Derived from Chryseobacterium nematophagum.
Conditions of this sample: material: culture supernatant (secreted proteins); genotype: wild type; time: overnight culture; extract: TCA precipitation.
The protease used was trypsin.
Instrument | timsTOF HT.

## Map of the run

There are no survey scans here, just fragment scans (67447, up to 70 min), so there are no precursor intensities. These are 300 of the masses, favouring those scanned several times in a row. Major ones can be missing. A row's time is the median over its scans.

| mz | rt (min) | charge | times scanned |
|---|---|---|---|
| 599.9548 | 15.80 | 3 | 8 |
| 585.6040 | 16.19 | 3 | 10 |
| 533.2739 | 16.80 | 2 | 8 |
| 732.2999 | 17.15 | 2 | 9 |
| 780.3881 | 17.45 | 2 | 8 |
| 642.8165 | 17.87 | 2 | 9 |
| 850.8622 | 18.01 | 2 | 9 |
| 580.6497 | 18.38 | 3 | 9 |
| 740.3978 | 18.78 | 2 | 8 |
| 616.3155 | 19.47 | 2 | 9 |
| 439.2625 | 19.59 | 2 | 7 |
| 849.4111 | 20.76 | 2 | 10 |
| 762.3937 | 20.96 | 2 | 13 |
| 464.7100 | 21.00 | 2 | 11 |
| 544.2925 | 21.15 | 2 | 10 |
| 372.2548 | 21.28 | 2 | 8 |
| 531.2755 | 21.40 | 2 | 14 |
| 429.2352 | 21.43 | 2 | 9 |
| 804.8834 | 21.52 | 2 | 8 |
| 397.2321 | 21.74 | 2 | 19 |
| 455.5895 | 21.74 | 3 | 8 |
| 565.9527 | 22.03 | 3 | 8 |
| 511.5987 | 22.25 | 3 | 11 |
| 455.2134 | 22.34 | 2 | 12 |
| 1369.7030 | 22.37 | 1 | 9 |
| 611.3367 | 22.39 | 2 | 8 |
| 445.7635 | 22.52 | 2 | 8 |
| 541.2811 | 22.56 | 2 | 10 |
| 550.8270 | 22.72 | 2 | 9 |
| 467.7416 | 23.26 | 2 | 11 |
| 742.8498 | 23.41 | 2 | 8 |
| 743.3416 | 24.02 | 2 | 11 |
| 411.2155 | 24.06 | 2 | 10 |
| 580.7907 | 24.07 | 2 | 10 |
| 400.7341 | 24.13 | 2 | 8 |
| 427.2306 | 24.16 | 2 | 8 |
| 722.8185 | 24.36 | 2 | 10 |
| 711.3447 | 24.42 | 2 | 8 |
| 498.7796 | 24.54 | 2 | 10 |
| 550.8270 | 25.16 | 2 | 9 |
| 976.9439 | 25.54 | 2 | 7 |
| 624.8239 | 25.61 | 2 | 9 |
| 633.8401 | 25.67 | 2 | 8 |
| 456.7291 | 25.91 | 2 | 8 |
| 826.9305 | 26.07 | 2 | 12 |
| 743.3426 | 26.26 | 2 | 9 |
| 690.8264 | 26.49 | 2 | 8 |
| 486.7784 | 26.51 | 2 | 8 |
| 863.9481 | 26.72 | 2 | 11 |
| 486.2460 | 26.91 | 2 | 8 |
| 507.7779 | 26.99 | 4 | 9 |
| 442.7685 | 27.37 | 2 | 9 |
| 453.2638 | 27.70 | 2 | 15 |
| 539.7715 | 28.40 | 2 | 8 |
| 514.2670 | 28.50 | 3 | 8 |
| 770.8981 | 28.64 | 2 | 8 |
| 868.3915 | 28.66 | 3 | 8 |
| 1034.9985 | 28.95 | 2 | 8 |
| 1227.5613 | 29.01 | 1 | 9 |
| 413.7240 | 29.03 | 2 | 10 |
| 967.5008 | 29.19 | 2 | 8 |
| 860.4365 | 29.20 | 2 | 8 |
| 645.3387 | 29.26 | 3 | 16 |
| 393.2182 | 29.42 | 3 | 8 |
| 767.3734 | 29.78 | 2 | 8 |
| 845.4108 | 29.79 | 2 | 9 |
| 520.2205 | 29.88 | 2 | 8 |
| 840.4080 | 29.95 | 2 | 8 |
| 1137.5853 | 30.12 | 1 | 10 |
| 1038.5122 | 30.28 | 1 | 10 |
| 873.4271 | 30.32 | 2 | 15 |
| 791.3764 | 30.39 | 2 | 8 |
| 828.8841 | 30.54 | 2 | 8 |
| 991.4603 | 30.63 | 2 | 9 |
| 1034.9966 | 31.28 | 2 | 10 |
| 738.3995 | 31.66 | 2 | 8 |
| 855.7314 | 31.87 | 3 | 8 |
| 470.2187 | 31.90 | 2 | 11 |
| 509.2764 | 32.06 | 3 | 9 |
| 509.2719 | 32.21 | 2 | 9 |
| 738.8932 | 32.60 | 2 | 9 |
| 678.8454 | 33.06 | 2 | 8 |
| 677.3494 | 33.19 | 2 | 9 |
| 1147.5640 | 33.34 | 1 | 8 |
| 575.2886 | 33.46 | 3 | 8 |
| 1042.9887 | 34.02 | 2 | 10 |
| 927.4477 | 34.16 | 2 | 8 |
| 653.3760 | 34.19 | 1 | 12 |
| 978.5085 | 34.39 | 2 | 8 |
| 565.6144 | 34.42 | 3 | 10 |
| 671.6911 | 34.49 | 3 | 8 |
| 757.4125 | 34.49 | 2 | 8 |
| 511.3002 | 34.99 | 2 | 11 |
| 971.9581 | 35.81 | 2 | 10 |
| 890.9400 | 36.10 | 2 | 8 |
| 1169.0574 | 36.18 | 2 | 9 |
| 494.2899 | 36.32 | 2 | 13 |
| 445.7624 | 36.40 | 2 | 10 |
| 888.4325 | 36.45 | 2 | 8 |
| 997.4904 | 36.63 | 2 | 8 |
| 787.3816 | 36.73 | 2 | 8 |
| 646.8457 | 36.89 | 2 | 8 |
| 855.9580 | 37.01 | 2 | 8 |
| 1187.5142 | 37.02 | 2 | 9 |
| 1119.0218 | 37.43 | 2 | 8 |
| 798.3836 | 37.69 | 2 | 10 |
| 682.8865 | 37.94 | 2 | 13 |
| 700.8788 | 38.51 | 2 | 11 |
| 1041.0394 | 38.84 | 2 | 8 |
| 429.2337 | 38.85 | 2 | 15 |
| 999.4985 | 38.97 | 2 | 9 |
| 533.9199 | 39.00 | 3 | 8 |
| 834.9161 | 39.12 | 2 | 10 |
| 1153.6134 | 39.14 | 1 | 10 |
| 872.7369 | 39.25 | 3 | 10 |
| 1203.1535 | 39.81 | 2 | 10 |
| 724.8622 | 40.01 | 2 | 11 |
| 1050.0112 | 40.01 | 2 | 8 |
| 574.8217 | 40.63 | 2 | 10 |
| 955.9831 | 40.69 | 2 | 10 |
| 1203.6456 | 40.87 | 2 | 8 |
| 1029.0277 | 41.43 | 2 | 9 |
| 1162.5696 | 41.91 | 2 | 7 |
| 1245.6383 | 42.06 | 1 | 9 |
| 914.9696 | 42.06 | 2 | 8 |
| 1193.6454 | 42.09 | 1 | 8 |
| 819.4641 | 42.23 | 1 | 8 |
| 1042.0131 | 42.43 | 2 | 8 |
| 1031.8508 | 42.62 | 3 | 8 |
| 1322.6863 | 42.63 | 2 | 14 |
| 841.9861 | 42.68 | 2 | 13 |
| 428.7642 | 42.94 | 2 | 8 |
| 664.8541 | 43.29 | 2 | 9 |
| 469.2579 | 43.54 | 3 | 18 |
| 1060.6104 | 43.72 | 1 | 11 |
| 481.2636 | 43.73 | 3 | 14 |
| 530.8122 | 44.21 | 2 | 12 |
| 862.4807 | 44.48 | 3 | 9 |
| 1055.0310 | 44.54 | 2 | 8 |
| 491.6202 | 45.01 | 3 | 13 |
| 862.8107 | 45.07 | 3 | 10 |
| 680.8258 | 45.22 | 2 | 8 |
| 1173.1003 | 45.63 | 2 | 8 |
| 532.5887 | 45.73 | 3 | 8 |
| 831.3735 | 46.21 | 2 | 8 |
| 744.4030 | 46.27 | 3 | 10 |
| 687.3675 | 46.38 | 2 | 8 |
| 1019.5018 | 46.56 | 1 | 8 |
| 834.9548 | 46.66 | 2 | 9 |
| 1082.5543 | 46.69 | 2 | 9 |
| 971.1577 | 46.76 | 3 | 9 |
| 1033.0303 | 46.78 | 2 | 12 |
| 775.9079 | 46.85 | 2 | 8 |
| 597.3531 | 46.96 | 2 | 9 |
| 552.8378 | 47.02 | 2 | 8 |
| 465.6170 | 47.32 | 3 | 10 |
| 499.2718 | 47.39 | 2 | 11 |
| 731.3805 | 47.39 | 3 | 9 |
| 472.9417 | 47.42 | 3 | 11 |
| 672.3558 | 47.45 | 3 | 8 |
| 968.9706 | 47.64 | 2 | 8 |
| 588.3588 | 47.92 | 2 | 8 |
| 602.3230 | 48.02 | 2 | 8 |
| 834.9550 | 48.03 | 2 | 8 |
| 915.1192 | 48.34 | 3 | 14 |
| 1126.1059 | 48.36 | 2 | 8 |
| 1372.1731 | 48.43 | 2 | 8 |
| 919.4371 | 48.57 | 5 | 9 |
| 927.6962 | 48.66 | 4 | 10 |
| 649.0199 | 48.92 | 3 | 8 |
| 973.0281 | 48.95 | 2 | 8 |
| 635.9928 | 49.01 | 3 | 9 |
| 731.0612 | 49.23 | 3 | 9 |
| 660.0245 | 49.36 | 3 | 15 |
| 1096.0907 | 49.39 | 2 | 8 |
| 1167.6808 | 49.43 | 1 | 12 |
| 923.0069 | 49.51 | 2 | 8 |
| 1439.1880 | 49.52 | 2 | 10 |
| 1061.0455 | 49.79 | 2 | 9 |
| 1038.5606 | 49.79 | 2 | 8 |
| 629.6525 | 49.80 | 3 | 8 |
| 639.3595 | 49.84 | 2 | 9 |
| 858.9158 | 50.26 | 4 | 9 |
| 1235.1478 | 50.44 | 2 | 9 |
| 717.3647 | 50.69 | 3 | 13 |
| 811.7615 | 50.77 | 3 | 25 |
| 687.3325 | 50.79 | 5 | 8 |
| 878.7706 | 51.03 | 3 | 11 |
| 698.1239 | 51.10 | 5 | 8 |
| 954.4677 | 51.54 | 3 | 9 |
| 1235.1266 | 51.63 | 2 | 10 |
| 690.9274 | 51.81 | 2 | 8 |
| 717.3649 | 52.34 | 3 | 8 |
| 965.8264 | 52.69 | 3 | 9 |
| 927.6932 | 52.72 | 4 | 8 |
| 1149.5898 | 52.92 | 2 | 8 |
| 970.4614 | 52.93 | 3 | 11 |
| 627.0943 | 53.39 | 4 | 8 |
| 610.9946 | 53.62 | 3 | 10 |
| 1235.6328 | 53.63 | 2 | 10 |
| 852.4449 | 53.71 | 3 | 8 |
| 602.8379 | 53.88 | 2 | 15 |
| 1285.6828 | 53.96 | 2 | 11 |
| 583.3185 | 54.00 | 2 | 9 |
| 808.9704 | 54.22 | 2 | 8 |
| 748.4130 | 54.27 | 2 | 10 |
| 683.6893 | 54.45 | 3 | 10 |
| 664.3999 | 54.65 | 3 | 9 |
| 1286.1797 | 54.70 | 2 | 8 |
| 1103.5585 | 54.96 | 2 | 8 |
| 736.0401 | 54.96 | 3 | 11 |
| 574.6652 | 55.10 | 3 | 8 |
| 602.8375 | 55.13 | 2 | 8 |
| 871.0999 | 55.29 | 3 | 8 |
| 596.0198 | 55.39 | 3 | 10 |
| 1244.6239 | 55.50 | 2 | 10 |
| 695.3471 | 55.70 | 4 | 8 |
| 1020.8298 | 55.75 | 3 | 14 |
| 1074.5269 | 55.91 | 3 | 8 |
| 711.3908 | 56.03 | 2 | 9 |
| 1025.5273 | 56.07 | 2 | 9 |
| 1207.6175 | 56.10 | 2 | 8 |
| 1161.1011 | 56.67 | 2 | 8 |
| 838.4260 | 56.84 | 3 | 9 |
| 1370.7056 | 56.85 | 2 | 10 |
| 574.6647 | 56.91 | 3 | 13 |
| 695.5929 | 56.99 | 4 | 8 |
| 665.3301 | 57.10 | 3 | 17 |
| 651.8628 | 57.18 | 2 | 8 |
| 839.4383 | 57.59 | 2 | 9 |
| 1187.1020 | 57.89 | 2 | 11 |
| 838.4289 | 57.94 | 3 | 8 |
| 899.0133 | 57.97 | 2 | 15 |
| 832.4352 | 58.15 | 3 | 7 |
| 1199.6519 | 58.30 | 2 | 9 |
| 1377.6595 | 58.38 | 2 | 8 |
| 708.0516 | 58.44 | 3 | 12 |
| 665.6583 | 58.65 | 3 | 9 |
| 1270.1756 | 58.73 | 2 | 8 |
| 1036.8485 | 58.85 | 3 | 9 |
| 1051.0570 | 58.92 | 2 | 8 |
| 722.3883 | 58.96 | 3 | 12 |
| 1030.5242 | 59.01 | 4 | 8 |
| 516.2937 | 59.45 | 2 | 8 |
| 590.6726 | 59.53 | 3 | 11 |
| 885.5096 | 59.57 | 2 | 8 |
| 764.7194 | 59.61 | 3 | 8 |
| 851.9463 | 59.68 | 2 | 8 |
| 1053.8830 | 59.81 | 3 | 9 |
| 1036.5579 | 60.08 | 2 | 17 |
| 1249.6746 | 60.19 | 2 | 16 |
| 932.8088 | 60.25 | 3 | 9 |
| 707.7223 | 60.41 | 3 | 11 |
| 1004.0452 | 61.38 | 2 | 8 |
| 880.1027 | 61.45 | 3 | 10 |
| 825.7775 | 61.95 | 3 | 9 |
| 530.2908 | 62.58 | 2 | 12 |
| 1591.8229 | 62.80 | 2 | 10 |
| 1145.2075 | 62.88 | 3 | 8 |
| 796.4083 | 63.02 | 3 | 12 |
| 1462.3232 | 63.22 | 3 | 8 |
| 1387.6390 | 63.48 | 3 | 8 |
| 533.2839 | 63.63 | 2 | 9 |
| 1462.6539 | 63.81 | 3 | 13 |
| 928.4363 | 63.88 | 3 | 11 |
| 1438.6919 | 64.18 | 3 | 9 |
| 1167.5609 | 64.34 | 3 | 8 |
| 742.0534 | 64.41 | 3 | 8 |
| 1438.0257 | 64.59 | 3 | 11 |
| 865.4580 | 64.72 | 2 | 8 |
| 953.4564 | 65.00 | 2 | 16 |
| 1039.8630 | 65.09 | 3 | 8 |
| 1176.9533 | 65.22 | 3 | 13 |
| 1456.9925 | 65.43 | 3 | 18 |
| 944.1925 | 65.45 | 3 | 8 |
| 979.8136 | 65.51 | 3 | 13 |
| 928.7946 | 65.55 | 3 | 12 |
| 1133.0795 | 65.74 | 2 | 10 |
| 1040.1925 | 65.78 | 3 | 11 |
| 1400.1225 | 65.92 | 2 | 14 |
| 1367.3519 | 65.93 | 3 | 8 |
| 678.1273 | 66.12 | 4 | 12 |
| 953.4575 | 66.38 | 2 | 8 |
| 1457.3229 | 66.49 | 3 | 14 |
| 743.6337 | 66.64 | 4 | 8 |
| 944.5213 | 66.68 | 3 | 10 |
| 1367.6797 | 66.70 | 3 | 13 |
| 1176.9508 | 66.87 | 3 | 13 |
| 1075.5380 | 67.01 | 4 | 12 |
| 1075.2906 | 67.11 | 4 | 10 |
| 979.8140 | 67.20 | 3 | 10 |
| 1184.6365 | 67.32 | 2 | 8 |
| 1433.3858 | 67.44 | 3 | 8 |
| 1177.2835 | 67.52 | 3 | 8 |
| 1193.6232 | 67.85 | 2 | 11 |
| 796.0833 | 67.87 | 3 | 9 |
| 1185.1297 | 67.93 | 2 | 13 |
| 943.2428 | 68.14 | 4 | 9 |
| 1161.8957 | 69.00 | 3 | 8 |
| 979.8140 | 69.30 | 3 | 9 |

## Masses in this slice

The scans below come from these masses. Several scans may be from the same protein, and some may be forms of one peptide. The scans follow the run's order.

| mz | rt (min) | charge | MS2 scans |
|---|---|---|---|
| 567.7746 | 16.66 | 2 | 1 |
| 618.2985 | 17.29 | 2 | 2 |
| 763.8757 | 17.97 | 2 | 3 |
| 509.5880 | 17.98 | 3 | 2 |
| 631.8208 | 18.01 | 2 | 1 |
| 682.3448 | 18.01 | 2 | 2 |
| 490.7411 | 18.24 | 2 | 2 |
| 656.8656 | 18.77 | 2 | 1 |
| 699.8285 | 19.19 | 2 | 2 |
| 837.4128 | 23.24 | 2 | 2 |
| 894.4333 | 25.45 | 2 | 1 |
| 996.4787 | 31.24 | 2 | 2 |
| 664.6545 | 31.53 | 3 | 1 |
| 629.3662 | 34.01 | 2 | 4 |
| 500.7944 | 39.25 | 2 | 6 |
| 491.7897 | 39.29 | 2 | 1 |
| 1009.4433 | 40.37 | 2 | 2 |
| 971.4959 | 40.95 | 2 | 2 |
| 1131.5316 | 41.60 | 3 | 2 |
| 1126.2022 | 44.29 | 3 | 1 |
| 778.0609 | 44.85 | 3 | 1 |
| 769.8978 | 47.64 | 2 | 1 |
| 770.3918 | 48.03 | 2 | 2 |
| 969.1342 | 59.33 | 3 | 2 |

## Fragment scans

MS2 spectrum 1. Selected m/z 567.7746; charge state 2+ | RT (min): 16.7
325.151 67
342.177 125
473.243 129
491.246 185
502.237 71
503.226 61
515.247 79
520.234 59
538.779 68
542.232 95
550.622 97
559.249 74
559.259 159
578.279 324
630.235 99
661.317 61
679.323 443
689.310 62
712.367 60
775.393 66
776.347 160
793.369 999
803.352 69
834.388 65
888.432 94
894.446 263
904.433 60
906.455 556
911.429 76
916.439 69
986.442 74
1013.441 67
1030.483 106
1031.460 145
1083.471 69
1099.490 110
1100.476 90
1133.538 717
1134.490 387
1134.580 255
Candidates, best first:
* NNLNTSENTK: 0.99
Protein: T9SS C-terminal target domain-containing protein (D1632_09290, A0A3M7LDS2)
Peak assignments: y4+ = 491.246, y5+ = 578.279, y6+ = 679.323, y7+ = 793.369, y8+ = 906.455, b3+ = 342.177, y6-H2O+ = 661.317, y7-NH3+ = 776.347, y9-NH3++ = 502.237, b3-NH3+ = 325.151, parent-NH3++ = 559.259

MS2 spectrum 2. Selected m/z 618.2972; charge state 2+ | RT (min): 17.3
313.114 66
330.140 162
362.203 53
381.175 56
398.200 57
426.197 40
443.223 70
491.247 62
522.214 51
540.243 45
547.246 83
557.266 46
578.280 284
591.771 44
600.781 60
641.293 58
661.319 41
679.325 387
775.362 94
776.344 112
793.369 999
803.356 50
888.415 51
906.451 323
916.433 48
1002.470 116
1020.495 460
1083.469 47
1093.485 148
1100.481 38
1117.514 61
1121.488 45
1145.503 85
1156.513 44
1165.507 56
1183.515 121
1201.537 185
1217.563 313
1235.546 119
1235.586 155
Against scan 1, this peptide measures about 101.05 Da heavier. The peaks in common include that scan's y4+, y5+, y6+, y7+ and y8+. Moved by the same mass: that scan's b3+ to 443.223 (b4+ here).
Candidates, best first:
* TNNLNTSENTK: 0.99
Protein: T9SS C-terminal target domain-containing protein (D1632_09290, A0A3M7LDS2)
Peak assignments: y3+ = 362.203, y4+ = 491.247, y5+ = 578.280, y6+ = 679.325, y7+ = 793.369, y8+ = 906.451, y9+ = 1020.495, b3+ = 330.140, b4+ = 443.223, b5+ = 557.266, y6-H2O+ = 661.319, y7-H2O+ = 775.362, y7-NH3+ = 776.344, y10-NH3+ = 1117.514, b3-NH3+ = 313.114, b4-NH3+ = 426.197, b5-NH3+ = 540.243, b6-NH3+ = 641.293, parent+ = 1235.586

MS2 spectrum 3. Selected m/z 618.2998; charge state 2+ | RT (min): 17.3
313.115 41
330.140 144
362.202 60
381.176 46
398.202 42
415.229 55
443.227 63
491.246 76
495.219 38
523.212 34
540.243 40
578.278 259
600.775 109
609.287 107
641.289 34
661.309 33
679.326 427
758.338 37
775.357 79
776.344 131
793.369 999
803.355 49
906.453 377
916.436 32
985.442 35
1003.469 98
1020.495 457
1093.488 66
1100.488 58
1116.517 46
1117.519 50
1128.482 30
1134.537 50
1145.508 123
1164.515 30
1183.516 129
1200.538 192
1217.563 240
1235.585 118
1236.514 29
Same precursor as scan 2 and at about the same time. The peaks in common include that scan's b4+, y3+, y4+, y5+, y6+, y7+, y8+ and y9+.
Candidates, best first:
* TNNLNTSENTK: 0.99
Protein: T9SS C-terminal target domain-containing protein (D1632_09290, A0A3M7LDS2)
Peak assignments: y3+ = 362.202, y4+ = 491.246, y5+ = 578.278, y6+ = 679.326, y7+ = 793.369, y8+ = 906.453, y9+ = 1020.495, y10+ = 1134.537, b3+ = 330.140, b4+ = 443.227, y6-H2O+ = 661.309, y7-H2O+ = 775.357, y7-NH3+ = 776.344, y9-NH3+ = 1003.469, y10-H2O+ = 1116.517, y10-NH3+ = 1117.519, b3-NH3+ = 313.115, b5-NH3+ = 540.243, b6-NH3+ = 641.289, a4+ = 415.229, parent-H2O++ = 609.287, parent+ = 1235.585

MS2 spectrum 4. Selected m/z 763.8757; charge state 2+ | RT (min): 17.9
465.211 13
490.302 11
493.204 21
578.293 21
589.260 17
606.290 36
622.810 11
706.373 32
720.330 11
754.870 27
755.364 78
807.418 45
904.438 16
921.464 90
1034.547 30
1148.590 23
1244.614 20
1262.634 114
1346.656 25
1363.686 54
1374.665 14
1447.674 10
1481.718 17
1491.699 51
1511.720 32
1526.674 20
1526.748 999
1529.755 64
Candidates, best first:
* YTNNLNTSENTKK: 0.99
Protein: T9SS C-terminal target domain-containing protein (D1632_09290, A0A3M7LDS2)
Peak assignments: y4+ = 490.302, y6+ = 706.373, y7+ = 807.418, y8+ = 921.464, y9+ = 1034.547, y10+ = 1148.590, y11+ = 1262.634, y12+ = 1363.686, b4+ = 493.204, b5+ = 606.290, b6+ = 720.330, y8-NH3+ = 904.438, y11-H2O+ = 1244.614, y11-H2O++ = 622.810, y12-NH3+ = 1346.656, b5-NH3+ = 589.260, a4+ = 465.211, a5+ = 578.293, parent-H2O++ = 754.870, parent-NH3++ = 755.364, parent+ = 1526.748

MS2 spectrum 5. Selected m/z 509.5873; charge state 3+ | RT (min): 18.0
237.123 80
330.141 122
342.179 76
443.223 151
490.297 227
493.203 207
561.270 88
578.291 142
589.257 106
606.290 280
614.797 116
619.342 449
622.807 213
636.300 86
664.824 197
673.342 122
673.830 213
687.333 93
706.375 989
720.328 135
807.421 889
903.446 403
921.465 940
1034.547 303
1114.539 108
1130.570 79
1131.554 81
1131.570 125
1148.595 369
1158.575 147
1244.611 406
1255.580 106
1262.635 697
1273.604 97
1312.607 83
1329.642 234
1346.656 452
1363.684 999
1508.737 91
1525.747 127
Same neutral mass as scan 4, in a different charge state and at about the same time. The peaks in common include scan 4's y4+, y6+, y7+, y8+, y9+, y10+, y11+ and y12+.
Candidates, best first:
* YTNNLNTSENTKK: 0.99
Protein: T9SS C-terminal target domain-containing protein (D1632_09290, A0A3M7LDS2)
Peak assignments: y4+ = 490.297, y5+ = 619.342, y6+ = 706.375, y7+ = 807.421, y8+ = 921.465, y9+ = 1034.547, y10+ = 1148.595, y11+ = 1262.635, y12+ = 1363.684, b4+ = 493.203, b5+ = 606.290, b6+ = 720.328, y8-H2O+ = 903.446, y10-NH3+ = 1131.570, y12-NH3+ = 1346.656, y12-H2O++ = 673.342, y12-NH3++ = 673.830, b5-NH3+ = 589.257, a2+ = 237.123, a5+ = 578.291, int(TNN) = 330.141, int(NNL) = 342.179, int(TNNL) = 443.223

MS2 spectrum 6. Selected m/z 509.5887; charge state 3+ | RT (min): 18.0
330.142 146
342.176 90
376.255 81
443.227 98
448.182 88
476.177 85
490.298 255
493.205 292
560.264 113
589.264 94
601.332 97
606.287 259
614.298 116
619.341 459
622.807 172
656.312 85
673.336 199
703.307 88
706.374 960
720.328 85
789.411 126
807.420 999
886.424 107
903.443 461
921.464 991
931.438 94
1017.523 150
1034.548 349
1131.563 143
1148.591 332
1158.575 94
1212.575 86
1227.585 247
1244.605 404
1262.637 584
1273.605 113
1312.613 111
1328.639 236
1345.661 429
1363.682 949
Same precursor as scan 5 and at about the same time. Shared peaks include scan 5's y5+, y6+, y7+, y8+, y9+, y10+, y11+ and y12+.
Candidates, best first:
* YTNNLNTSENTKK: 0.99
Protein: T9SS C-terminal target domain-containing protein (D1632_09290, A0A3M7LDS2)
Peak assignments: y3+ = 376.255, y4+ = 490.298, y5+ = 619.341, y6+ = 706.374, y7+ = 807.420, y8+ = 921.464, y9+ = 1034.548, y10+ = 1148.591, y11+ = 1262.637, y12+ = 1363.682, b4+ = 493.205, b5+ = 606.287, b6+ = 720.328, y5-H2O+ = 601.332, y7-H2O+ = 789.411, y9-NH3+ = 1017.523, y10-NH3+ = 1131.563, y12-H2O+ = 1345.661, y12-H2O++ = 673.336, b4-NH3+ = 476.177, b5-NH3+ = 589.264, b6-NH3+ = 703.307, int(TNN) = 330.142, int(NNL) = 342.176, int(TNNL) = 443.227

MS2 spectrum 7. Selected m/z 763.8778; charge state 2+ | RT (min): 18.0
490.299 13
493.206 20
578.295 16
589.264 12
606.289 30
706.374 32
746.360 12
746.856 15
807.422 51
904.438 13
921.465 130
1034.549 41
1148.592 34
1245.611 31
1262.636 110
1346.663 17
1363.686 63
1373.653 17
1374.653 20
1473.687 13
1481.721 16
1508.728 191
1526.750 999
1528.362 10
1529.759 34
The same neutral mass as scan 5, in a different charge state and at about the same time. Shared peaks include scan 5's y4+, y6+, y7+, y8+, y9+, y10+, y11+ and y12+.
Candidates, best first:
* YTNNLNTSENTKK: 0.99
Protein: T9SS C-terminal target domain-containing protein (D1632_09290, A0A3M7LDS2)
Peak assignments: y4+ = 490.299, y6+ = 706.374, y7+ = 807.422, y8+ = 921.465, y9+ = 1034.549, y10+ = 1148.592, y11+ = 1262.636, y12+ = 1363.686, b4+ = 493.206, b5+ = 606.289, y8-NH3+ = 904.438, y11-NH3+ = 1245.611, y12-NH3+ = 1346.663, b5-NH3+ = 589.264, a5+ = 578.295, parent+ = 1526.750

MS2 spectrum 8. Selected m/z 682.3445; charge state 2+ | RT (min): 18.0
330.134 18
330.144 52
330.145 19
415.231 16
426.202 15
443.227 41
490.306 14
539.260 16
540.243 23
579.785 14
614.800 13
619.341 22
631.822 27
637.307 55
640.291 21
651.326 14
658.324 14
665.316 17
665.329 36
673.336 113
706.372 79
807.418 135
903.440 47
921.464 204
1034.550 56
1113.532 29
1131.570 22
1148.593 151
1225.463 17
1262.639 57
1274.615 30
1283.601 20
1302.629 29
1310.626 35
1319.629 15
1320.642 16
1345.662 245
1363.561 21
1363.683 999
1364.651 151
Compared with scan 3, the neutral mass is about 128.09 Da heavier. The peaks in common include that scan's b3+ and b4+. Moved by the same mass: scan 3's y4+ to 619.341 (y5+ here), y5+ to 706.372 (y6+ here), y6+ to 807.418 (y7+ here), y7+ to 921.464 (y8+ here), y8+ to 1034.550 (y9+ here).
Candidates, best first:
* TNNLNTSENTKK: 0.99
Protein: T9SS C-terminal target domain-containing protein (D1632_09290, A0A3M7LDS2)
Peak assignments: y4+ = 490.306, y5+ = 619.341, y6+ = 706.372, y7+ = 807.418, y8+ = 921.464, y9+ = 1034.550, y10+ = 1148.593, y11+ = 1262.639, y11++ = 631.822, b3+ = 330.144, b4+ = 443.227, b6+ = 658.324, y10-NH3+ = 1131.570, b4-NH3+ = 426.202, b5-H2O+ = 539.260, b5-NH3+ = 540.243, a4+ = 415.231, parent-H2O++ = 673.336, parent+ = 1363.683

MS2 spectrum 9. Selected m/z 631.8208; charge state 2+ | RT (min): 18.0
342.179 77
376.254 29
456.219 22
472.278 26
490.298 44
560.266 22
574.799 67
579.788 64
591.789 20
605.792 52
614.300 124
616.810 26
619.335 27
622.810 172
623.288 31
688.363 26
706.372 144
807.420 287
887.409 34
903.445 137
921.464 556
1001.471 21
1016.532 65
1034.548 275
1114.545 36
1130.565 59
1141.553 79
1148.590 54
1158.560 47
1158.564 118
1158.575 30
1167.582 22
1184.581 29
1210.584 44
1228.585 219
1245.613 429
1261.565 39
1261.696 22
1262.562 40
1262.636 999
Against scan 8, the neutral mass is about 101.05 Da lighter. The peaks in common include scan 8's y4+, y5+, y6+, y7+, y8+, y9+ and y10+. Shifted by that mass: that scan's b4+ to 342.179 (b3+ here).
Candidates, best first:
* NNLNTSENTKK: 0.99
Protein: T9SS C-terminal target domain-containing protein (D1632_09290, A0A3M7LDS2)
Peak assignments: y3+ = 376.254, y4+ = 490.298, y5+ = 619.335, y6+ = 706.372, y7+ = 807.420, y8+ = 921.464, y9+ = 1034.548, y10+ = 1148.590, y10++ = 574.799, b3+ = 342.179, b4+ = 456.219, y6-H2O+ = 688.363, y8-H2O+ = 903.445, y9-H2O+ = 1016.532, parent-H2O++ = 622.810, parent+ = 1262.636

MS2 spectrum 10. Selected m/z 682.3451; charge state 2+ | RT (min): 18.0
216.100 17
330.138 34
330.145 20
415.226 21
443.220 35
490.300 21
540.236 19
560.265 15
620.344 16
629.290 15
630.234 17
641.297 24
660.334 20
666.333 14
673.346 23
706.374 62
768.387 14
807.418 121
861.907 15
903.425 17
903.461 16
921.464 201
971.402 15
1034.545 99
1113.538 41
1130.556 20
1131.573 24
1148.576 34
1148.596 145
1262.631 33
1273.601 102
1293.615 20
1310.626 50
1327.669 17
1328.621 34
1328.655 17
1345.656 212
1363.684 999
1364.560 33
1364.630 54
The same precursor as scan 8 and at about the same time. Recurring here: that scan's b4+, y4+, y6+, y7+, y8+, y9+, y10+ and y11+.
Candidates, best first:
* TNNLNTSENTKK: 0.99
Protein: T9SS C-terminal target domain-containing protein (D1632_09290, A0A3M7LDS2)
Peak assignments: y4+ = 490.300, y6+ = 706.374, y7+ = 807.418, y8+ = 921.464, y9+ = 1034.545, y10+ = 1148.596, y11+ = 1262.631, b2+ = 216.100, b3+ = 330.138, b4+ = 443.220, y8-H2O+ = 903.461, y10-NH3+ = 1131.573, b5-NH3+ = 540.236, b6-NH3+ = 641.297, b9-NH3+ = 971.402, parent-H2O++ = 673.346, parent+ = 1363.684

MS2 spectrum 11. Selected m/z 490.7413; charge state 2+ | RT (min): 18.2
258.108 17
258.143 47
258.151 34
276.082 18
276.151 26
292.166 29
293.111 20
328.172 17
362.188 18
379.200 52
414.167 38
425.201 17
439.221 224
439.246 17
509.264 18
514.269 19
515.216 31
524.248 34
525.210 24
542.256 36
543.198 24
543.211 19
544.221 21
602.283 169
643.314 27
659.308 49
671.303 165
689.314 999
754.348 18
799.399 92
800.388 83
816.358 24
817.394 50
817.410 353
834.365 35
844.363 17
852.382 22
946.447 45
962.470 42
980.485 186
Candidates, best first:
* YKSYYEK: 0.99
Protein: T9SS C-terminal target domain-containing protein (D1632_09290, A0A3M7LDS2)
Peak assignments: y2+ = 276.151, y3+ = 439.221, y4+ = 602.283, y5+ = 689.314, y6+ = 817.410, b2+ = 292.166, b3+ = 379.200, b4+ = 542.256, b6+ = 834.365, y2-H2O+ = 258.143, y5-H2O+ = 671.303, y6-H2O+ = 799.399, y6-NH3+ = 800.388, b4-H2O+ = 524.248, b6-H2O+ = 816.358, a4+ = 514.269, int(YE) = 293.111, int(SYY) = 414.167, int(SYYE) = 543.211

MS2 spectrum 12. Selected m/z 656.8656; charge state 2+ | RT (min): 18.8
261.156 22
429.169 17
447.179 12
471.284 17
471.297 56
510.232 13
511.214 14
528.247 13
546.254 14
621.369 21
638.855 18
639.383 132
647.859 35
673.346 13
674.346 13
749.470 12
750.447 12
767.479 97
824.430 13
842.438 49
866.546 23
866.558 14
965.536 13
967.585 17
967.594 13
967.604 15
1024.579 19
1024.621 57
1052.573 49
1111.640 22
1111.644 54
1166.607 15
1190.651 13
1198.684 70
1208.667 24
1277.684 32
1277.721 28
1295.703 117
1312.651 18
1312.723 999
Candidates, best first:
* NSSGTVKPAPINK: 0.99
Protein: T9SS C-terminal target domain-containing protein (D1632_09290, A0A3M7LDS2)
Peak assignments: y2+ = 261.156, y4+ = 471.297, y6+ = 639.383, y7+ = 767.479, y8+ = 866.546, y9+ = 967.594, y10+ = 1024.621, y11+ = 1111.644, y12+ = 1198.684, b5+ = 447.179, b6+ = 546.254, b7+ = 674.346, b9+ = 842.438, b11+ = 1052.573, b12+ = 1166.607, y7-NH3+ = 750.447, b5-H2O+ = 429.169, b6-H2O+ = 528.247, b9-H2O+ = 824.430, a11+ = 1024.579, parent-H2O++ = 647.859, parent+ = 1312.723

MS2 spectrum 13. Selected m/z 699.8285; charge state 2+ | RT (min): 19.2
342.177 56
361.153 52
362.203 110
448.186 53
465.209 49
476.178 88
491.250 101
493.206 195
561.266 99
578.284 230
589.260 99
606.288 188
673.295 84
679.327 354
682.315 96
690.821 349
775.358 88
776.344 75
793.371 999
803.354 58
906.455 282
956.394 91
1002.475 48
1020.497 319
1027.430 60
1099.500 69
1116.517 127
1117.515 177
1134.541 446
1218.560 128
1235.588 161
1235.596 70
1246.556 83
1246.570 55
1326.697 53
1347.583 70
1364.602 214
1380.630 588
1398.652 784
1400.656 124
Relative to scan 4, the neutral mass is about 128.09 Da lighter. Shared peaks include that scan's b4+ and b5+. Moved by the same mass: scan 4's y4+ to 362.203 (y3+ here), y6+ to 578.284 (y5+ here), y7+ to 679.327 (y6+ here), y8+ to 793.371 (y7+ here), y9+ to 906.455 (y8+ here).
Candidates, best first:
* YTNNLNTSENTK: 0.99
Protein: T9SS C-terminal target domain-containing protein (D1632_09290, A0A3M7LDS2)
Peak assignments: y3+ = 362.203, y4+ = 491.250, y5+ = 578.284, y6+ = 679.327, y7+ = 793.371, y8+ = 906.455, y9+ = 1020.497, y10+ = 1134.541, y11+ = 1235.588, b4+ = 493.206, b5+ = 606.288, y7-H2O+ = 775.358, y7-NH3+ = 776.344, y10-NH3+ = 1117.515, y11-NH3+ = 1218.560, b3-H2O+ = 361.153, b4-NH3+ = 476.178, b5-NH3+ = 589.260, a4+ = 465.209, parent-H2O++ = 690.821, parent+ = 1398.652, int(NNL) = 342.177

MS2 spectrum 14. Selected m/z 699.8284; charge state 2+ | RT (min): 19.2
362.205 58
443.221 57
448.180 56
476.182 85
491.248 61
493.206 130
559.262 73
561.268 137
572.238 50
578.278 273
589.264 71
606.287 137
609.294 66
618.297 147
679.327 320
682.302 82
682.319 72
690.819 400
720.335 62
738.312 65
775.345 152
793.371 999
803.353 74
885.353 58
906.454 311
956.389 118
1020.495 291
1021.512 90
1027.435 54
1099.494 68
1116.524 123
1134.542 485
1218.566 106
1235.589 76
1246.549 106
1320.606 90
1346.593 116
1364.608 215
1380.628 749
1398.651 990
Same precursor as scan 13 and at about the same time. The peaks in common include that scan's y4+, y5+, y6+, y7+, y8+, y9+, y10+ and y11+.
Candidates, best first:
* YTNNLNTSENTK: 0.99
Protein: T9SS C-terminal target domain-containing protein (D1632_09290, A0A3M7LDS2)
Peak assignments: y3+ = 362.205, y4+ = 491.248, y5+ = 578.278, y6+ = 679.327, y7+ = 793.371, y8+ = 906.454, y9+ = 1020.495, y10+ = 1134.542, y11+ = 1235.589, y11++ = 618.297, b4+ = 493.206, b5+ = 606.287, b6+ = 720.335, y10-H2O+ = 1116.524, y10-NH3++ = 559.262, y11-NH3+ = 1218.566, y11-H2O++ = 609.294, b4-NH3+ = 476.182, b5-NH3+ = 589.264, parent-H2O++ = 690.819, parent+ = 1398.651

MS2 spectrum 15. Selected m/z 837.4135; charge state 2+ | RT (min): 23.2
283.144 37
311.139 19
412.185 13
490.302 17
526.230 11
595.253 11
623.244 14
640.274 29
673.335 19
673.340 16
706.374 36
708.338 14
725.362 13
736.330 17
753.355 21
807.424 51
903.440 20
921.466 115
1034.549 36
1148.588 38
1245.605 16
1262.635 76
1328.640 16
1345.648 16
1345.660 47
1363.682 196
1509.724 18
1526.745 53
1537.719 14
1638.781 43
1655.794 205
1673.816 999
Relative to scan 6, this peptide measures about 147.07 Da heavier. Shared peaks include that scan's y4+, y6+, y7+, y8+, y9+, y10+, y11+ and y12+. Shifted by that mass: that scan's b4+ to 640.274 (b5+ here), b5+ to 753.355 (b6+ here).
Candidates, best first:
* FYTNNLNTSENTKK: 0.99
Protein: T9SS C-terminal target domain-containing protein (D1632_09290, A0A3M7LDS2)
Peak assignments: y4+ = 490.302, y6+ = 706.374, y7+ = 807.424, y8+ = 921.466, y9+ = 1034.549, y10+ = 1148.588, y11+ = 1262.635, y12+ = 1363.682, y13+ = 1526.745, b2+ = 311.139, b3+ = 412.185, b4+ = 526.230, b5+ = 640.274, b6+ = 753.355, y11-NH3+ = 1245.605, y12-H2O+ = 1345.660, y12-H2O++ = 673.340, b5-NH3+ = 623.244, b6-NH3+ = 736.330, a2+ = 283.144, a6+ = 725.362, parent+ = 1673.816

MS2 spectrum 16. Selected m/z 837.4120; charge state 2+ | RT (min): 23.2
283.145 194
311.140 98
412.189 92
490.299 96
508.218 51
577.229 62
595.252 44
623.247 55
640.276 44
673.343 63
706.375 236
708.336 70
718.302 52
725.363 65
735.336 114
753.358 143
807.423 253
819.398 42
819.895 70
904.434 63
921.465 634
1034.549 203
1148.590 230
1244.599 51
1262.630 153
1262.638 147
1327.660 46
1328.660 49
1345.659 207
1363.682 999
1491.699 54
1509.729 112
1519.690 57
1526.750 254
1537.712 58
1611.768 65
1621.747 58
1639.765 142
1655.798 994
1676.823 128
The same precursor as scan 15 and at about the same time. Recurring here: that scan's y6+, y7+, y8+, y9+, y10+, y11+, y12+ and y13+.
Candidates, best first:
* FYTNNLNTSENTKK: 0.99
Protein: T9SS C-terminal target domain-containing protein (D1632_09290, A0A3M7LDS2)
Peak assignments: y4+ = 490.299, y6+ = 706.375, y7+ = 807.423, y8+ = 921.465, y9+ = 1034.549, y10+ = 1148.590, y11+ = 1262.630, y12+ = 1363.682, y13+ = 1526.750, b2+ = 311.140, b3+ = 412.189, b5+ = 640.276, b6+ = 753.358, y8-NH3+ = 904.434, y12-H2O++ = 673.343, y13-NH3+ = 1509.729, b4-H2O+ = 508.218, b5-NH3+ = 623.247, a2+ = 283.145, a6+ = 725.363

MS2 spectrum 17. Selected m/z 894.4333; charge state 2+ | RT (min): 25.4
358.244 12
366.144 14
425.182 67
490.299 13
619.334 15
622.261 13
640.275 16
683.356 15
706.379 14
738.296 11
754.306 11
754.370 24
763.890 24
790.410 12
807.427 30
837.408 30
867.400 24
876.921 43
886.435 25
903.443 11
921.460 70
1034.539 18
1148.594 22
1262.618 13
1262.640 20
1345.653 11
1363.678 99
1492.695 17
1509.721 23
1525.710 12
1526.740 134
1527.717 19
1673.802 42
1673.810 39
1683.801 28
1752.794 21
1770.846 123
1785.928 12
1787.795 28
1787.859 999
Relative to scan 15, this peptide measures about 114.04 Da heavier. Recurring here: that scan's y6+, y7+, y8+, y9+, y10+, y11+, y12+ and y13+. Moved by the same mass: scan 15's b2+ to 425.182 (b3+ here), b4+ to 640.275 (b5+ here), b5+ to 754.306 (b6+ here), b6+ to 867.400 (b7+ here).
Candidates, best first:
* NFYTNNLNTSENTKK: 0.99
Protein: T9SS C-terminal target domain-containing protein (D1632_09290, A0A3M7LDS2)
Peak assignments: y4+ = 490.299, y5+ = 619.334, y6+ = 706.379, y7+ = 807.427, y8+ = 921.460, y9+ = 1034.539, y10+ = 1148.594, y11+ = 1262.640, y12+ = 1363.678, y13+ = 1526.740, y13++ = 763.890, y14+ = 1673.810, y14++ = 837.408, b3+ = 425.182, b5+ = 640.275, b6+ = 754.306, b7+ = 867.400, y3-H2O+ = 358.244, y7-NH3+ = 790.410, y8-H2O+ = 903.443, y12-H2O+ = 1345.653, y13-NH3+ = 1509.721, b5-H2O+ = 622.261, parent+ = 1787.859

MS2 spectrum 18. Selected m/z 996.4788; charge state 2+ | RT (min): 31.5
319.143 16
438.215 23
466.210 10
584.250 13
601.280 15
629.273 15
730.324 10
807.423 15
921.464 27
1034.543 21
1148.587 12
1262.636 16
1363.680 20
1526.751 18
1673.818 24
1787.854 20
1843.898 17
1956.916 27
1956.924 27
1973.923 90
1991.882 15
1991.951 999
Compared with scan 17, the neutral mass is about 204.09 Da heavier. Shared peaks include that scan's y7+, y8+, y9+, y10+, y11+, y12+, y13+ and y14+. Shifted by that mass: that scan's b3+ to 629.273 (b5+ here).
Candidates, best first:
* FGNFYTNNLNTSENTKK: 0.99
Protein: T9SS C-terminal target domain-containing protein (D1632_09290, A0A3M7LDS2)
Peak assignments: y7+ = 807.423, y8+ = 921.464, y9+ = 1034.543, y10+ = 1148.587, y11+ = 1262.636, y12+ = 1363.680, y13+ = 1526.751, y14+ = 1673.818, y15+ = 1787.854, b3+ = 319.143, b4+ = 466.210, b5+ = 629.273, b6+ = 730.324, a4+ = 438.215, a5+ = 601.280, parent+ = 1991.951

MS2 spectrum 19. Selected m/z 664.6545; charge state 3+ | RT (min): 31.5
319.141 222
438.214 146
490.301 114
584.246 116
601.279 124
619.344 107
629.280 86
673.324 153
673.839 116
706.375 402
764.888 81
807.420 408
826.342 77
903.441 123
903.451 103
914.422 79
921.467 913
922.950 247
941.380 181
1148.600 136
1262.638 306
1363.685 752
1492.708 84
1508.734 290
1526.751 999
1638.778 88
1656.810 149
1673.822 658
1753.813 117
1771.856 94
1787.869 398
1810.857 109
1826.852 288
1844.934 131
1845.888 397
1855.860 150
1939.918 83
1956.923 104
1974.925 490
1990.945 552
Same neutral mass as scan 18, in a different charge state and at about the same time. Shared peaks include scan 18's y7+, y8+, y10+, y11+, y12+, y13+, y14+ and y15+.
Candidates, best first:
* FGNFYTNNLNTSENTKK: 0.99
Protein: T9SS C-terminal target domain-containing protein (D1632_09290, A0A3M7LDS2)
Peak assignments: y4+ = 490.301, y5+ = 619.344, y6+ = 706.375, y7+ = 807.420, y8+ = 921.467, y10+ = 1148.600, y11+ = 1262.638, y12+ = 1363.685, y13+ = 1526.751, y14+ = 1673.822, y15+ = 1787.869, y16++ = 922.950, b3+ = 319.141, b5+ = 629.280, y8-H2O+ = 903.451, y12-NH3++ = 673.839, y13-H2O+ = 1508.734, y14-NH3+ = 1656.810, y16-H2O+ = 1826.852, b8-NH3+ = 941.380, b16-H2O++ = 914.422, a5+ = 601.279

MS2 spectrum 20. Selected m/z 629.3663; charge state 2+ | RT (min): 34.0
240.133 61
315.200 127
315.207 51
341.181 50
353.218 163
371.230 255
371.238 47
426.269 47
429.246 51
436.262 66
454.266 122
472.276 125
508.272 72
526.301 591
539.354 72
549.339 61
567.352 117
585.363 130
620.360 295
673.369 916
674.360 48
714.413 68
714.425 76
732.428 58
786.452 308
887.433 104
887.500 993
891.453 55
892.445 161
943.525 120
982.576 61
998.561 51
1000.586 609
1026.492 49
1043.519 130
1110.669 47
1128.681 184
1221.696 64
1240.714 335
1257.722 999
Candidates, best first:
* EKLTIFPNPAK: 0.99
Protein: T9SS C-terminal target domain-containing protein (D1632_09290, A0A3M7LDS2)
Peak assignments: y3+ = 315.200, y4+ = 429.246, y5+ = 526.301, y6+ = 673.369, y7+ = 786.452, y8+ = 887.500, y9+ = 1000.586, y10+ = 1128.681, b3+ = 371.230, b4+ = 472.276, b5+ = 585.363, b6+ = 732.428, b8+ = 943.525, y9-H2O+ = 982.576, y10-H2O+ = 1110.669, b2-H2O+ = 240.133, b3-H2O+ = 353.218, b4-H2O+ = 454.266, b5-H2O+ = 567.352, b6-H2O+ = 714.413, parent-H2O++ = 620.360, parent+ = 1257.722

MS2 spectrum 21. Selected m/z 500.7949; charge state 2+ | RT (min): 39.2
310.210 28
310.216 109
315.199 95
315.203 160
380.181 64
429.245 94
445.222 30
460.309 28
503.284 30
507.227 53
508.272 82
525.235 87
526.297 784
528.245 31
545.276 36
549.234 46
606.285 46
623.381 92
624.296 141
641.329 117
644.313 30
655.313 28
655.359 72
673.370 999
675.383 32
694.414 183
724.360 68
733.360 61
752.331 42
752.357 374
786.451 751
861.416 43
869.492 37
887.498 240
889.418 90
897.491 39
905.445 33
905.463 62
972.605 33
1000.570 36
Compared with scan 20, the neutral mass is about 257.14 Da lighter. The peaks in common include that scan's y3+, y4+, y5+, y6+, y7+ and y8+.
Candidates, best first:
* LTIFPNPAK: 0.99
Protein: T9SS C-terminal target domain-containing protein (D1632_09290, A0A3M7LDS2)
Peak assignments: y3+ = 315.203, y4+ = 429.245, y5+ = 526.297, y6+ = 673.370, y7+ = 786.451, y8+ = 887.498, y8-H2O+ = 869.492, b3-H2O+ = 310.210

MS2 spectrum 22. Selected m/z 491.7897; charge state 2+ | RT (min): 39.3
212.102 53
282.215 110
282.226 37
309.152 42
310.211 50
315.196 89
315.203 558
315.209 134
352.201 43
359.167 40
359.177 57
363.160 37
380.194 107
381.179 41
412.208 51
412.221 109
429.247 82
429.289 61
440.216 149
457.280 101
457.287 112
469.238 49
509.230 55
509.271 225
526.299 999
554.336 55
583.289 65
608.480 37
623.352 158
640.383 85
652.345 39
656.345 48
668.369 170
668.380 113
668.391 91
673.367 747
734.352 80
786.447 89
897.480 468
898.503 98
Relative to scan 21, this peptide measures about 18.01 Da lighter. Shared peaks include scan 21's y3+, y4+, y5+, y6+ and y7+.
Candidates, best first:
* LT[-18.0106]IFPNPAK: 0.90
Protein: T9SS C-terminal target domain-containing protein (D1632_09290, A0A3M7LDS2)
Peak assignments: y3+ = 315.203, y4+ = 429.247, y5+ = 526.299, y6+ = 673.367, y7+ = 786.447, b3+ = 310.211, b4+ = 457.280, b5+ = 554.336, b6+ = 668.380, y4-NH3+ = 412.221, y5-NH3+ = 509.271, y6-NH3+ = 656.345, a3+ = 282.215, a4+ = 429.289, a6+ = 640.383, int(PN) = 212.102, int(PNPA) = 380.194

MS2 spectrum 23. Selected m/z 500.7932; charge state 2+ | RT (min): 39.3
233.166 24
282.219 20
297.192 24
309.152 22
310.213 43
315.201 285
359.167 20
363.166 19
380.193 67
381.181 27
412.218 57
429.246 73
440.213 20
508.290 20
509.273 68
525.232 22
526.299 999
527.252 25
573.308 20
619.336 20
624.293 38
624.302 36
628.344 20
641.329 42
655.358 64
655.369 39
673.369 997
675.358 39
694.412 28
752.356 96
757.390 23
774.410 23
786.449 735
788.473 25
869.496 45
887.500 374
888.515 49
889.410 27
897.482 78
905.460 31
The same precursor as scan 21 and at about the same time. The peaks in common include that scan's y3+, y4+, y5+, y6+, y7+ and y8+.
Candidates, best first:
* LTIFPNPAK: 0.99
Protein: T9SS C-terminal target domain-containing protein (D1632_09290, A0A3M7LDS2)
Peak assignments: y3+ = 315.201, y4+ = 429.246, y5+ = 526.299, y6+ = 673.369, y7+ = 786.449, y8+ = 887.500, y3-H2O+ = 297.192, y4-NH3+ = 412.218, y5-NH3+ = 509.273, y8-H2O+ = 869.496, b3-H2O+ = 310.213, int(PNPA) = 380.193

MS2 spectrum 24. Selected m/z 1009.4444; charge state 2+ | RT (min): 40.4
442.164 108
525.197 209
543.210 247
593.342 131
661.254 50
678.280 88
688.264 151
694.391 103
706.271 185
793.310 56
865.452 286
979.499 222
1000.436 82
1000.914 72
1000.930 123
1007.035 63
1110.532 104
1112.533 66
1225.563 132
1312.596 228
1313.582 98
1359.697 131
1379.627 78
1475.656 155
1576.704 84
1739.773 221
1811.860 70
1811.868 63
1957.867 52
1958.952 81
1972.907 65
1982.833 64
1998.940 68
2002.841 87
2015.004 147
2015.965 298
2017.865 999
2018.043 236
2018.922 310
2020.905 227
Candidates, best first:
* YDYTYSDMNGNTSFIAR: 0.99
Protein: T9SS C-terminal target domain-containing protein (D1632_09290, A0A3M7LDS2)
Peak assignments: y5+ = 593.342, y6+ = 694.391, y8+ = 865.452, y9+ = 979.499, y10+ = 1110.532, y11+ = 1225.563, y12+ = 1312.596, y13+ = 1475.656, y14+ = 1576.704, y15+ = 1739.773, b3+ = 442.164, b4+ = 543.210, b5+ = 706.271, b6+ = 793.310, b4-H2O+ = 525.197, b5-H2O+ = 688.264, a5+ = 678.280, parent-H2O++ = 1000.436, parent-NH3++ = 1000.914, parent+ = 2017.865, parent-H2O++ iso1 = 1000.930

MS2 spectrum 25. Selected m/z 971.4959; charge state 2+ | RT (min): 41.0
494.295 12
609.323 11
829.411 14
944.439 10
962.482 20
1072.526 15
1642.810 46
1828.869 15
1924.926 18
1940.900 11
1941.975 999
Candidates, best first:
* LWTNNQIKDGYDFVTK: 0.90
Protein: T9SS C-terminal target domain-containing protein (D1632_09290, A0A3M7LDS2)
Peak assignments: y4+ = 494.295, y5+ = 609.323, y7+ = 829.411, y8+ = 944.439, y9+ = 1072.526, y14+ = 1642.810, y15+ = 1828.869, parent-H2O++ = 962.482, parent+ = 1941.975

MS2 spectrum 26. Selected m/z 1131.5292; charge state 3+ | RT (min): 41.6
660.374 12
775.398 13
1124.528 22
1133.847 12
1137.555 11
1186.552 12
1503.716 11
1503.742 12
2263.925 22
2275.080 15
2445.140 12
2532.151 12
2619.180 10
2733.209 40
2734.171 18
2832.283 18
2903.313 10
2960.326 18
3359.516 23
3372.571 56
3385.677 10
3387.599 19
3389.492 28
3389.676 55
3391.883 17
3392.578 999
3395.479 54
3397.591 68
Candidates, best first:
* VFSVGAVDSSGNPSSFTSYGPNSAGM[+15.9949]IKPDGSTR: 0.60
Protein: T9SS C-terminal target domain-containing protein (D1632_09290, A0A3M7LDS2), if the peptide is right
Peak assignments: y15+ = 1503.716, y27+ = 2733.209, y28+ = 2832.283, y29+ = 2903.313, y30+ = 2960.326, b7+ = 660.374, b8+ = 775.398, parent+ = 3392.578

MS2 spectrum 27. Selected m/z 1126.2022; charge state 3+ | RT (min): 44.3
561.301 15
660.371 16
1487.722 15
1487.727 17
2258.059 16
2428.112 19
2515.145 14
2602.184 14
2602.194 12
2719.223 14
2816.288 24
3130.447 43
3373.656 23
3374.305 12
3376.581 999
Candidates, best first:
* VFSVGAVDSSGNPSSFTSYGPNSAGMIKPDGSTR: 0.60
Protein: T9SS C-terminal target domain-containing protein (D1632_09290, A0A3M7LDS2), if the peptide is right
Peak assignments: y15+ = 1487.727, y24+ = 2428.112, y25+ = 2515.145, y26+ = 2602.184, y28+ = 2816.288, y32+ = 3130.447, b6+ = 561.301, b7+ = 660.371, parent+ = 3376.581

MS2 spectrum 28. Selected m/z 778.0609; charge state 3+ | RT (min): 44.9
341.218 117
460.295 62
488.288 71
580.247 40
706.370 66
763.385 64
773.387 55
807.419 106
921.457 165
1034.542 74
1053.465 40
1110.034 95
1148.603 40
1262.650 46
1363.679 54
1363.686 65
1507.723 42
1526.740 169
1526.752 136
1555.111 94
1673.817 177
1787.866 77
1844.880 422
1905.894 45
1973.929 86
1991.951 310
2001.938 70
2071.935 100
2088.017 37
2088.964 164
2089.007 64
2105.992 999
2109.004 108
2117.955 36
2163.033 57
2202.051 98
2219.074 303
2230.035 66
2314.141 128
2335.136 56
Compared with scan 18, the neutral mass is about 340.22 Da heavier. Recurring here: scan 18's y8+, y9+, y10+, y11+, y12+, y13+, y14+ and y15+.
Candidates, best first:
* ILNFGNFYTNNLNTSENTKK: 0.99
Protein: T9SS C-terminal target domain-containing protein (D1632_09290, A0A3M7LDS2)
Peak assignments: y6+ = 706.370, y7+ = 807.419, y8+ = 921.457, y9+ = 1034.542, y10+ = 1148.603, y11+ = 1262.650, y12+ = 1363.679, y13+ = 1526.740, y14+ = 1673.817, y15+ = 1787.866, y16+ = 1844.880, y17+ = 1991.951, y18+ = 2105.992, y19+ = 2219.074, y19++ = 1110.034, b3+ = 341.218, b4+ = 488.288, y17-H2O+ = 1973.929, y18-NH3+ = 2088.964, y19-NH3+ = 2202.051, b13-H2O+ = 1507.723, a4+ = 460.295

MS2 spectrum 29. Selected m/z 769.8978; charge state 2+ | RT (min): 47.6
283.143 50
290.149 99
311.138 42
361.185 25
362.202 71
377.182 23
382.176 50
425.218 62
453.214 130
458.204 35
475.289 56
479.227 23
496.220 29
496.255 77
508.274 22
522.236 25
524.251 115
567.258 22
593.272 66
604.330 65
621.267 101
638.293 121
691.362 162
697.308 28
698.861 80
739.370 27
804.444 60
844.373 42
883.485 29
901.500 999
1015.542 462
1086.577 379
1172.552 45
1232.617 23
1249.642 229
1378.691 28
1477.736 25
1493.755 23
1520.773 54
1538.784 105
Candidates, best first:
* AAFYANPLSELSQK: 0.99
Protein: T9SS C-terminal target domain-containing protein (D1632_09290, A0A3M7LDS2)
Peak assignments: y3+ = 362.202, y4+ = 475.289, y5+ = 604.330, y6+ = 691.362, y7+ = 804.444, y8+ = 901.500, y9+ = 1015.542, y9++ = 508.274, y10+ = 1086.577, y11+ = 1249.642, y12++ = 698.861, b3+ = 290.149, b4+ = 453.214, b5+ = 524.251, b6+ = 638.293, y8-H2O+ = 883.485, y11-NH3+ = 1232.617, y12-H2O+ = 1378.691, b6-NH3+ = 621.267, a4+ = 425.218, a5+ = 496.255, parent+ = 1538.784, int(ANP) = 283.143, int(FY) = 311.138, int(AFY) = 382.176, int(FYAN) = 496.220

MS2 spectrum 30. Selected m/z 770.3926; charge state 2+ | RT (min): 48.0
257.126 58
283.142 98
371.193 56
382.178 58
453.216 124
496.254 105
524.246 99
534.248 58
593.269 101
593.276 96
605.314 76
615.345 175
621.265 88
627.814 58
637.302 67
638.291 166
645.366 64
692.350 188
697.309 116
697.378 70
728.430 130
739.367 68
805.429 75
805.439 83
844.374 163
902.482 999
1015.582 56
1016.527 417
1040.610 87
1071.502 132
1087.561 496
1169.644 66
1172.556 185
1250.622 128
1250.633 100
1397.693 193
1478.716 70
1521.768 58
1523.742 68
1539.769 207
Relative to scan 29, the neutral mass is about 0.99 Da heavier. The peaks in common include that scan's b4+, b5+ and b6+. Moved by the same mass: scan 29's y5+ to 605.314, y6+ to 692.350, y7+ to 805.429, y8+ to 902.482, y9+ to 1016.527.
Candidates, best first:
* AAFYANPLSELSQ[+0.9840]K: 0.95
Protein: T9SS C-terminal target domain-containing protein (D1632_09290, A0A3M7LDS2)
Peak assignments: y5+ = 605.314, y6+ = 692.350, y7+ = 805.429, y8+ = 902.482, y9+ = 1016.527, y10+ = 1087.561, y11+ = 1250.622, y12+ = 1397.693, b4+ = 453.216, b5+ = 524.246, b6+ = 638.291, b6-NH3+ = 621.265, a5+ = 496.254, parent+ = 1539.769, int(ANP) = 283.142, int(AFY) = 382.178

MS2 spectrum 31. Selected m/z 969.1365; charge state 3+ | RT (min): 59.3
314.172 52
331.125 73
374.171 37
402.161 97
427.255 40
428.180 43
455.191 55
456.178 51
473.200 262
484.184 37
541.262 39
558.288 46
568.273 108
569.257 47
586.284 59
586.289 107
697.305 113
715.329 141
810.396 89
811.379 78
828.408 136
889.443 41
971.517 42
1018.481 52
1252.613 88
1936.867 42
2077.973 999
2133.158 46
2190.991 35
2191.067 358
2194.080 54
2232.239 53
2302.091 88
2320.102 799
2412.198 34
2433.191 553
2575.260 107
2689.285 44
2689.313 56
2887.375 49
Candidates, best first:
* SENAAIEIPEEELYWIEAAEEADRK: 0.90
Protein: T9SS C-terminal target domain-containing protein (D1632_09290, A0A3M7LDS2)
Peak assignments: y8+ = 889.443, y9+ = 1018.481, y17+ = 2077.973, y18+ = 2191.067, y19+ = 2320.102, y20+ = 2433.191, y21++ = 1252.613, y22+ = 2575.260, y23+ = 2689.285, b3+ = 331.125, b4+ = 402.161, b5+ = 473.200, b6+ = 586.284, b7+ = 715.329, b8+ = 828.408, y19-H2O+ = 2302.091, b5-H2O+ = 455.191, b5-NH3+ = 456.178, b6-H2O+ = 568.273, b6-NH3+ = 569.257, b8-H2O+ = 810.396, b8-NH3+ = 811.379, a6+ = 558.288, int(AIE) = 314.172, int(AIEI) = 427.255

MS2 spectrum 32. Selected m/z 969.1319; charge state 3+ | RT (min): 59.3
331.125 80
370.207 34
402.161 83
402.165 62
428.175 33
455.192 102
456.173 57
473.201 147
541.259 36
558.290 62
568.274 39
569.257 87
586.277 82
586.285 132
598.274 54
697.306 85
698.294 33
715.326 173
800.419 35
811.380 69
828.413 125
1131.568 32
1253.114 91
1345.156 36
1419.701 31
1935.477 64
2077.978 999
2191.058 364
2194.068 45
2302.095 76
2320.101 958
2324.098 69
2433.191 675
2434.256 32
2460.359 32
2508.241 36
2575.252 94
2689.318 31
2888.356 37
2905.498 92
The same precursor as scan 31 and at about the same time. Shared peaks include that scan's b7+, b8+, y17+, y18+, y19+, y20+, y22+ and y23+.
Candidates, best first:
* SENAAIEIPEEELYWIEAAEEADRK: 0.90
Protein: T9SS C-terminal target domain-containing protein (D1632_09290, A0A3M7LDS2)
Peak assignments: y10+ = 1131.568, y17+ = 2077.978, y18+ = 2191.058, y19+ = 2320.101, y20+ = 2433.191, y22+ = 2575.252, y23+ = 2689.318, y23++ = 1345.156, b3+ = 331.125, b4+ = 402.161, b5+ = 473.201, b6+ = 586.285, b7+ = 715.326, b8+ = 828.413, y19-H2O+ = 2302.095, b5-H2O+ = 455.192, b5-NH3+ = 456.173, b6-H2O+ = 568.274, b6-NH3+ = 569.257, b8-NH3+ = 811.380, a6+ = 558.290, a8+ = 800.419, int(NAAI) = 370.207, int(PEEEL) = 598.274

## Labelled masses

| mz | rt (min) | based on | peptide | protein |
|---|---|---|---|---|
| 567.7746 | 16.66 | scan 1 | NNLNTSENTK | T9SS C-terminal target domain-containing protein (A0A3M7LDS2) |
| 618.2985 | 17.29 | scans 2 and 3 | TNNLNTSENTK | T9SS C-terminal target domain-containing protein (A0A3M7LDS2) |
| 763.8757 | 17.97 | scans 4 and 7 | YTNNLNTSENTKK | T9SS C-terminal target domain-containing protein (A0A3M7LDS2) |
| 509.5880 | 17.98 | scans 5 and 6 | YTNNLNTSENTKK | T9SS C-terminal target domain-containing protein (A0A3M7LDS2) |
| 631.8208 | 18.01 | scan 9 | NNLNTSENTKK | T9SS C-terminal target domain-containing protein (A0A3M7LDS2) |
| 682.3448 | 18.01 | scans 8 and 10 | TNNLNTSENTKK | T9SS C-terminal target domain-containing protein (A0A3M7LDS2) |
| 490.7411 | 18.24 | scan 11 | YKSYYEK | T9SS C-terminal target domain-containing protein (A0A3M7LDS2) |
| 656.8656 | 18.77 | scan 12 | NSSGTVKPAPINK | T9SS C-terminal target domain-containing protein (A0A3M7LDS2) |
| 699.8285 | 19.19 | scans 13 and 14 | YTNNLNTSENTK | T9SS C-terminal target domain-containing protein (A0A3M7LDS2) |
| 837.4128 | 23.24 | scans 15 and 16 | FYTNNLNTSENTKK | T9SS C-terminal target domain-containing protein (A0A3M7LDS2) |
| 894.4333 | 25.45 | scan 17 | NFYTNNLNTSENTKK | T9SS C-terminal target domain-containing protein (A0A3M7LDS2) |
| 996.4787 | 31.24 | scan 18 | FGNFYTNNLNTSENTKK | T9SS C-terminal target domain-containing protein (A0A3M7LDS2) |
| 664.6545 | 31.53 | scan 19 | FGNFYTNNLNTSENTKK | T9SS C-terminal target domain-containing protein (A0A3M7LDS2) |
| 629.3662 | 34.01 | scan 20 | EKLTIFPNPAK | T9SS C-terminal target domain-containing protein (A0A3M7LDS2) |
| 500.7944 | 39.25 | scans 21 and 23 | LTIFPNPAK | T9SS C-terminal target domain-containing protein (A0A3M7LDS2) |
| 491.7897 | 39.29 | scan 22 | LT[-18.0106]IFPNPAK | T9SS C-terminal target domain-containing protein (A0A3M7LDS2) |
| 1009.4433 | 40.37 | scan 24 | YDYTYSDMNGNTSFIAR | T9SS C-terminal target domain-containing protein (A0A3M7LDS2) |
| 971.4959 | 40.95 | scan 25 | LWTNNQIKDGYDFVTK | T9SS C-terminal target domain-containing protein (A0A3M7LDS2) |
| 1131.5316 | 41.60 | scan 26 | VFSVGAVDSSGNPSSFTSYGPNSAGM[+15.9949]IKPDGSTR (uncertain) | T9SS C-terminal target domain-containing protein (A0A3M7LDS2), if the peptide is right |
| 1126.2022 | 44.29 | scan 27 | VFSVGAVDSSGNPSSFTSYGPNSAGMIKPDGSTR (uncertain) | T9SS C-terminal target domain-containing protein (A0A3M7LDS2), if the peptide is right |
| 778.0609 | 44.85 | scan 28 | ILNFGNFYTNNLNTSENTKK | T9SS C-terminal target domain-containing protein (A0A3M7LDS2) |
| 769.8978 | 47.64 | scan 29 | AAFYANPLSELSQK | T9SS C-terminal target domain-containing protein (A0A3M7LDS2) |
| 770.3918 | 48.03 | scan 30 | AAFYANPLSELSQ[+0.9840]K | T9SS C-terminal target domain-containing protein (A0A3M7LDS2) |
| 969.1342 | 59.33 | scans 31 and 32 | SENAAIEIPEEELYWIEAAEEADRK | T9SS C-terminal target domain-containing protein (A0A3M7LDS2) |

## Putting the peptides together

- Scans 1, 2, 3, 4, 5, 6, 7, 8, 9, 10, 11, 12, 13, 14, 15, 16, 17, 18, 19, 20, 21, 22, 23, 24, 25, 28, 29, 30, 31 and 32: 18 peptides of T9SS C-terminal target domain-containing protein (D1632_09290, A0A3M7LDS2). These scans cover residues 34-47, 118-130, 193-208, 250-274, 293-309, 444-474 and 525-531 of its 535 residues. Scans 26 and 27 may belong here too.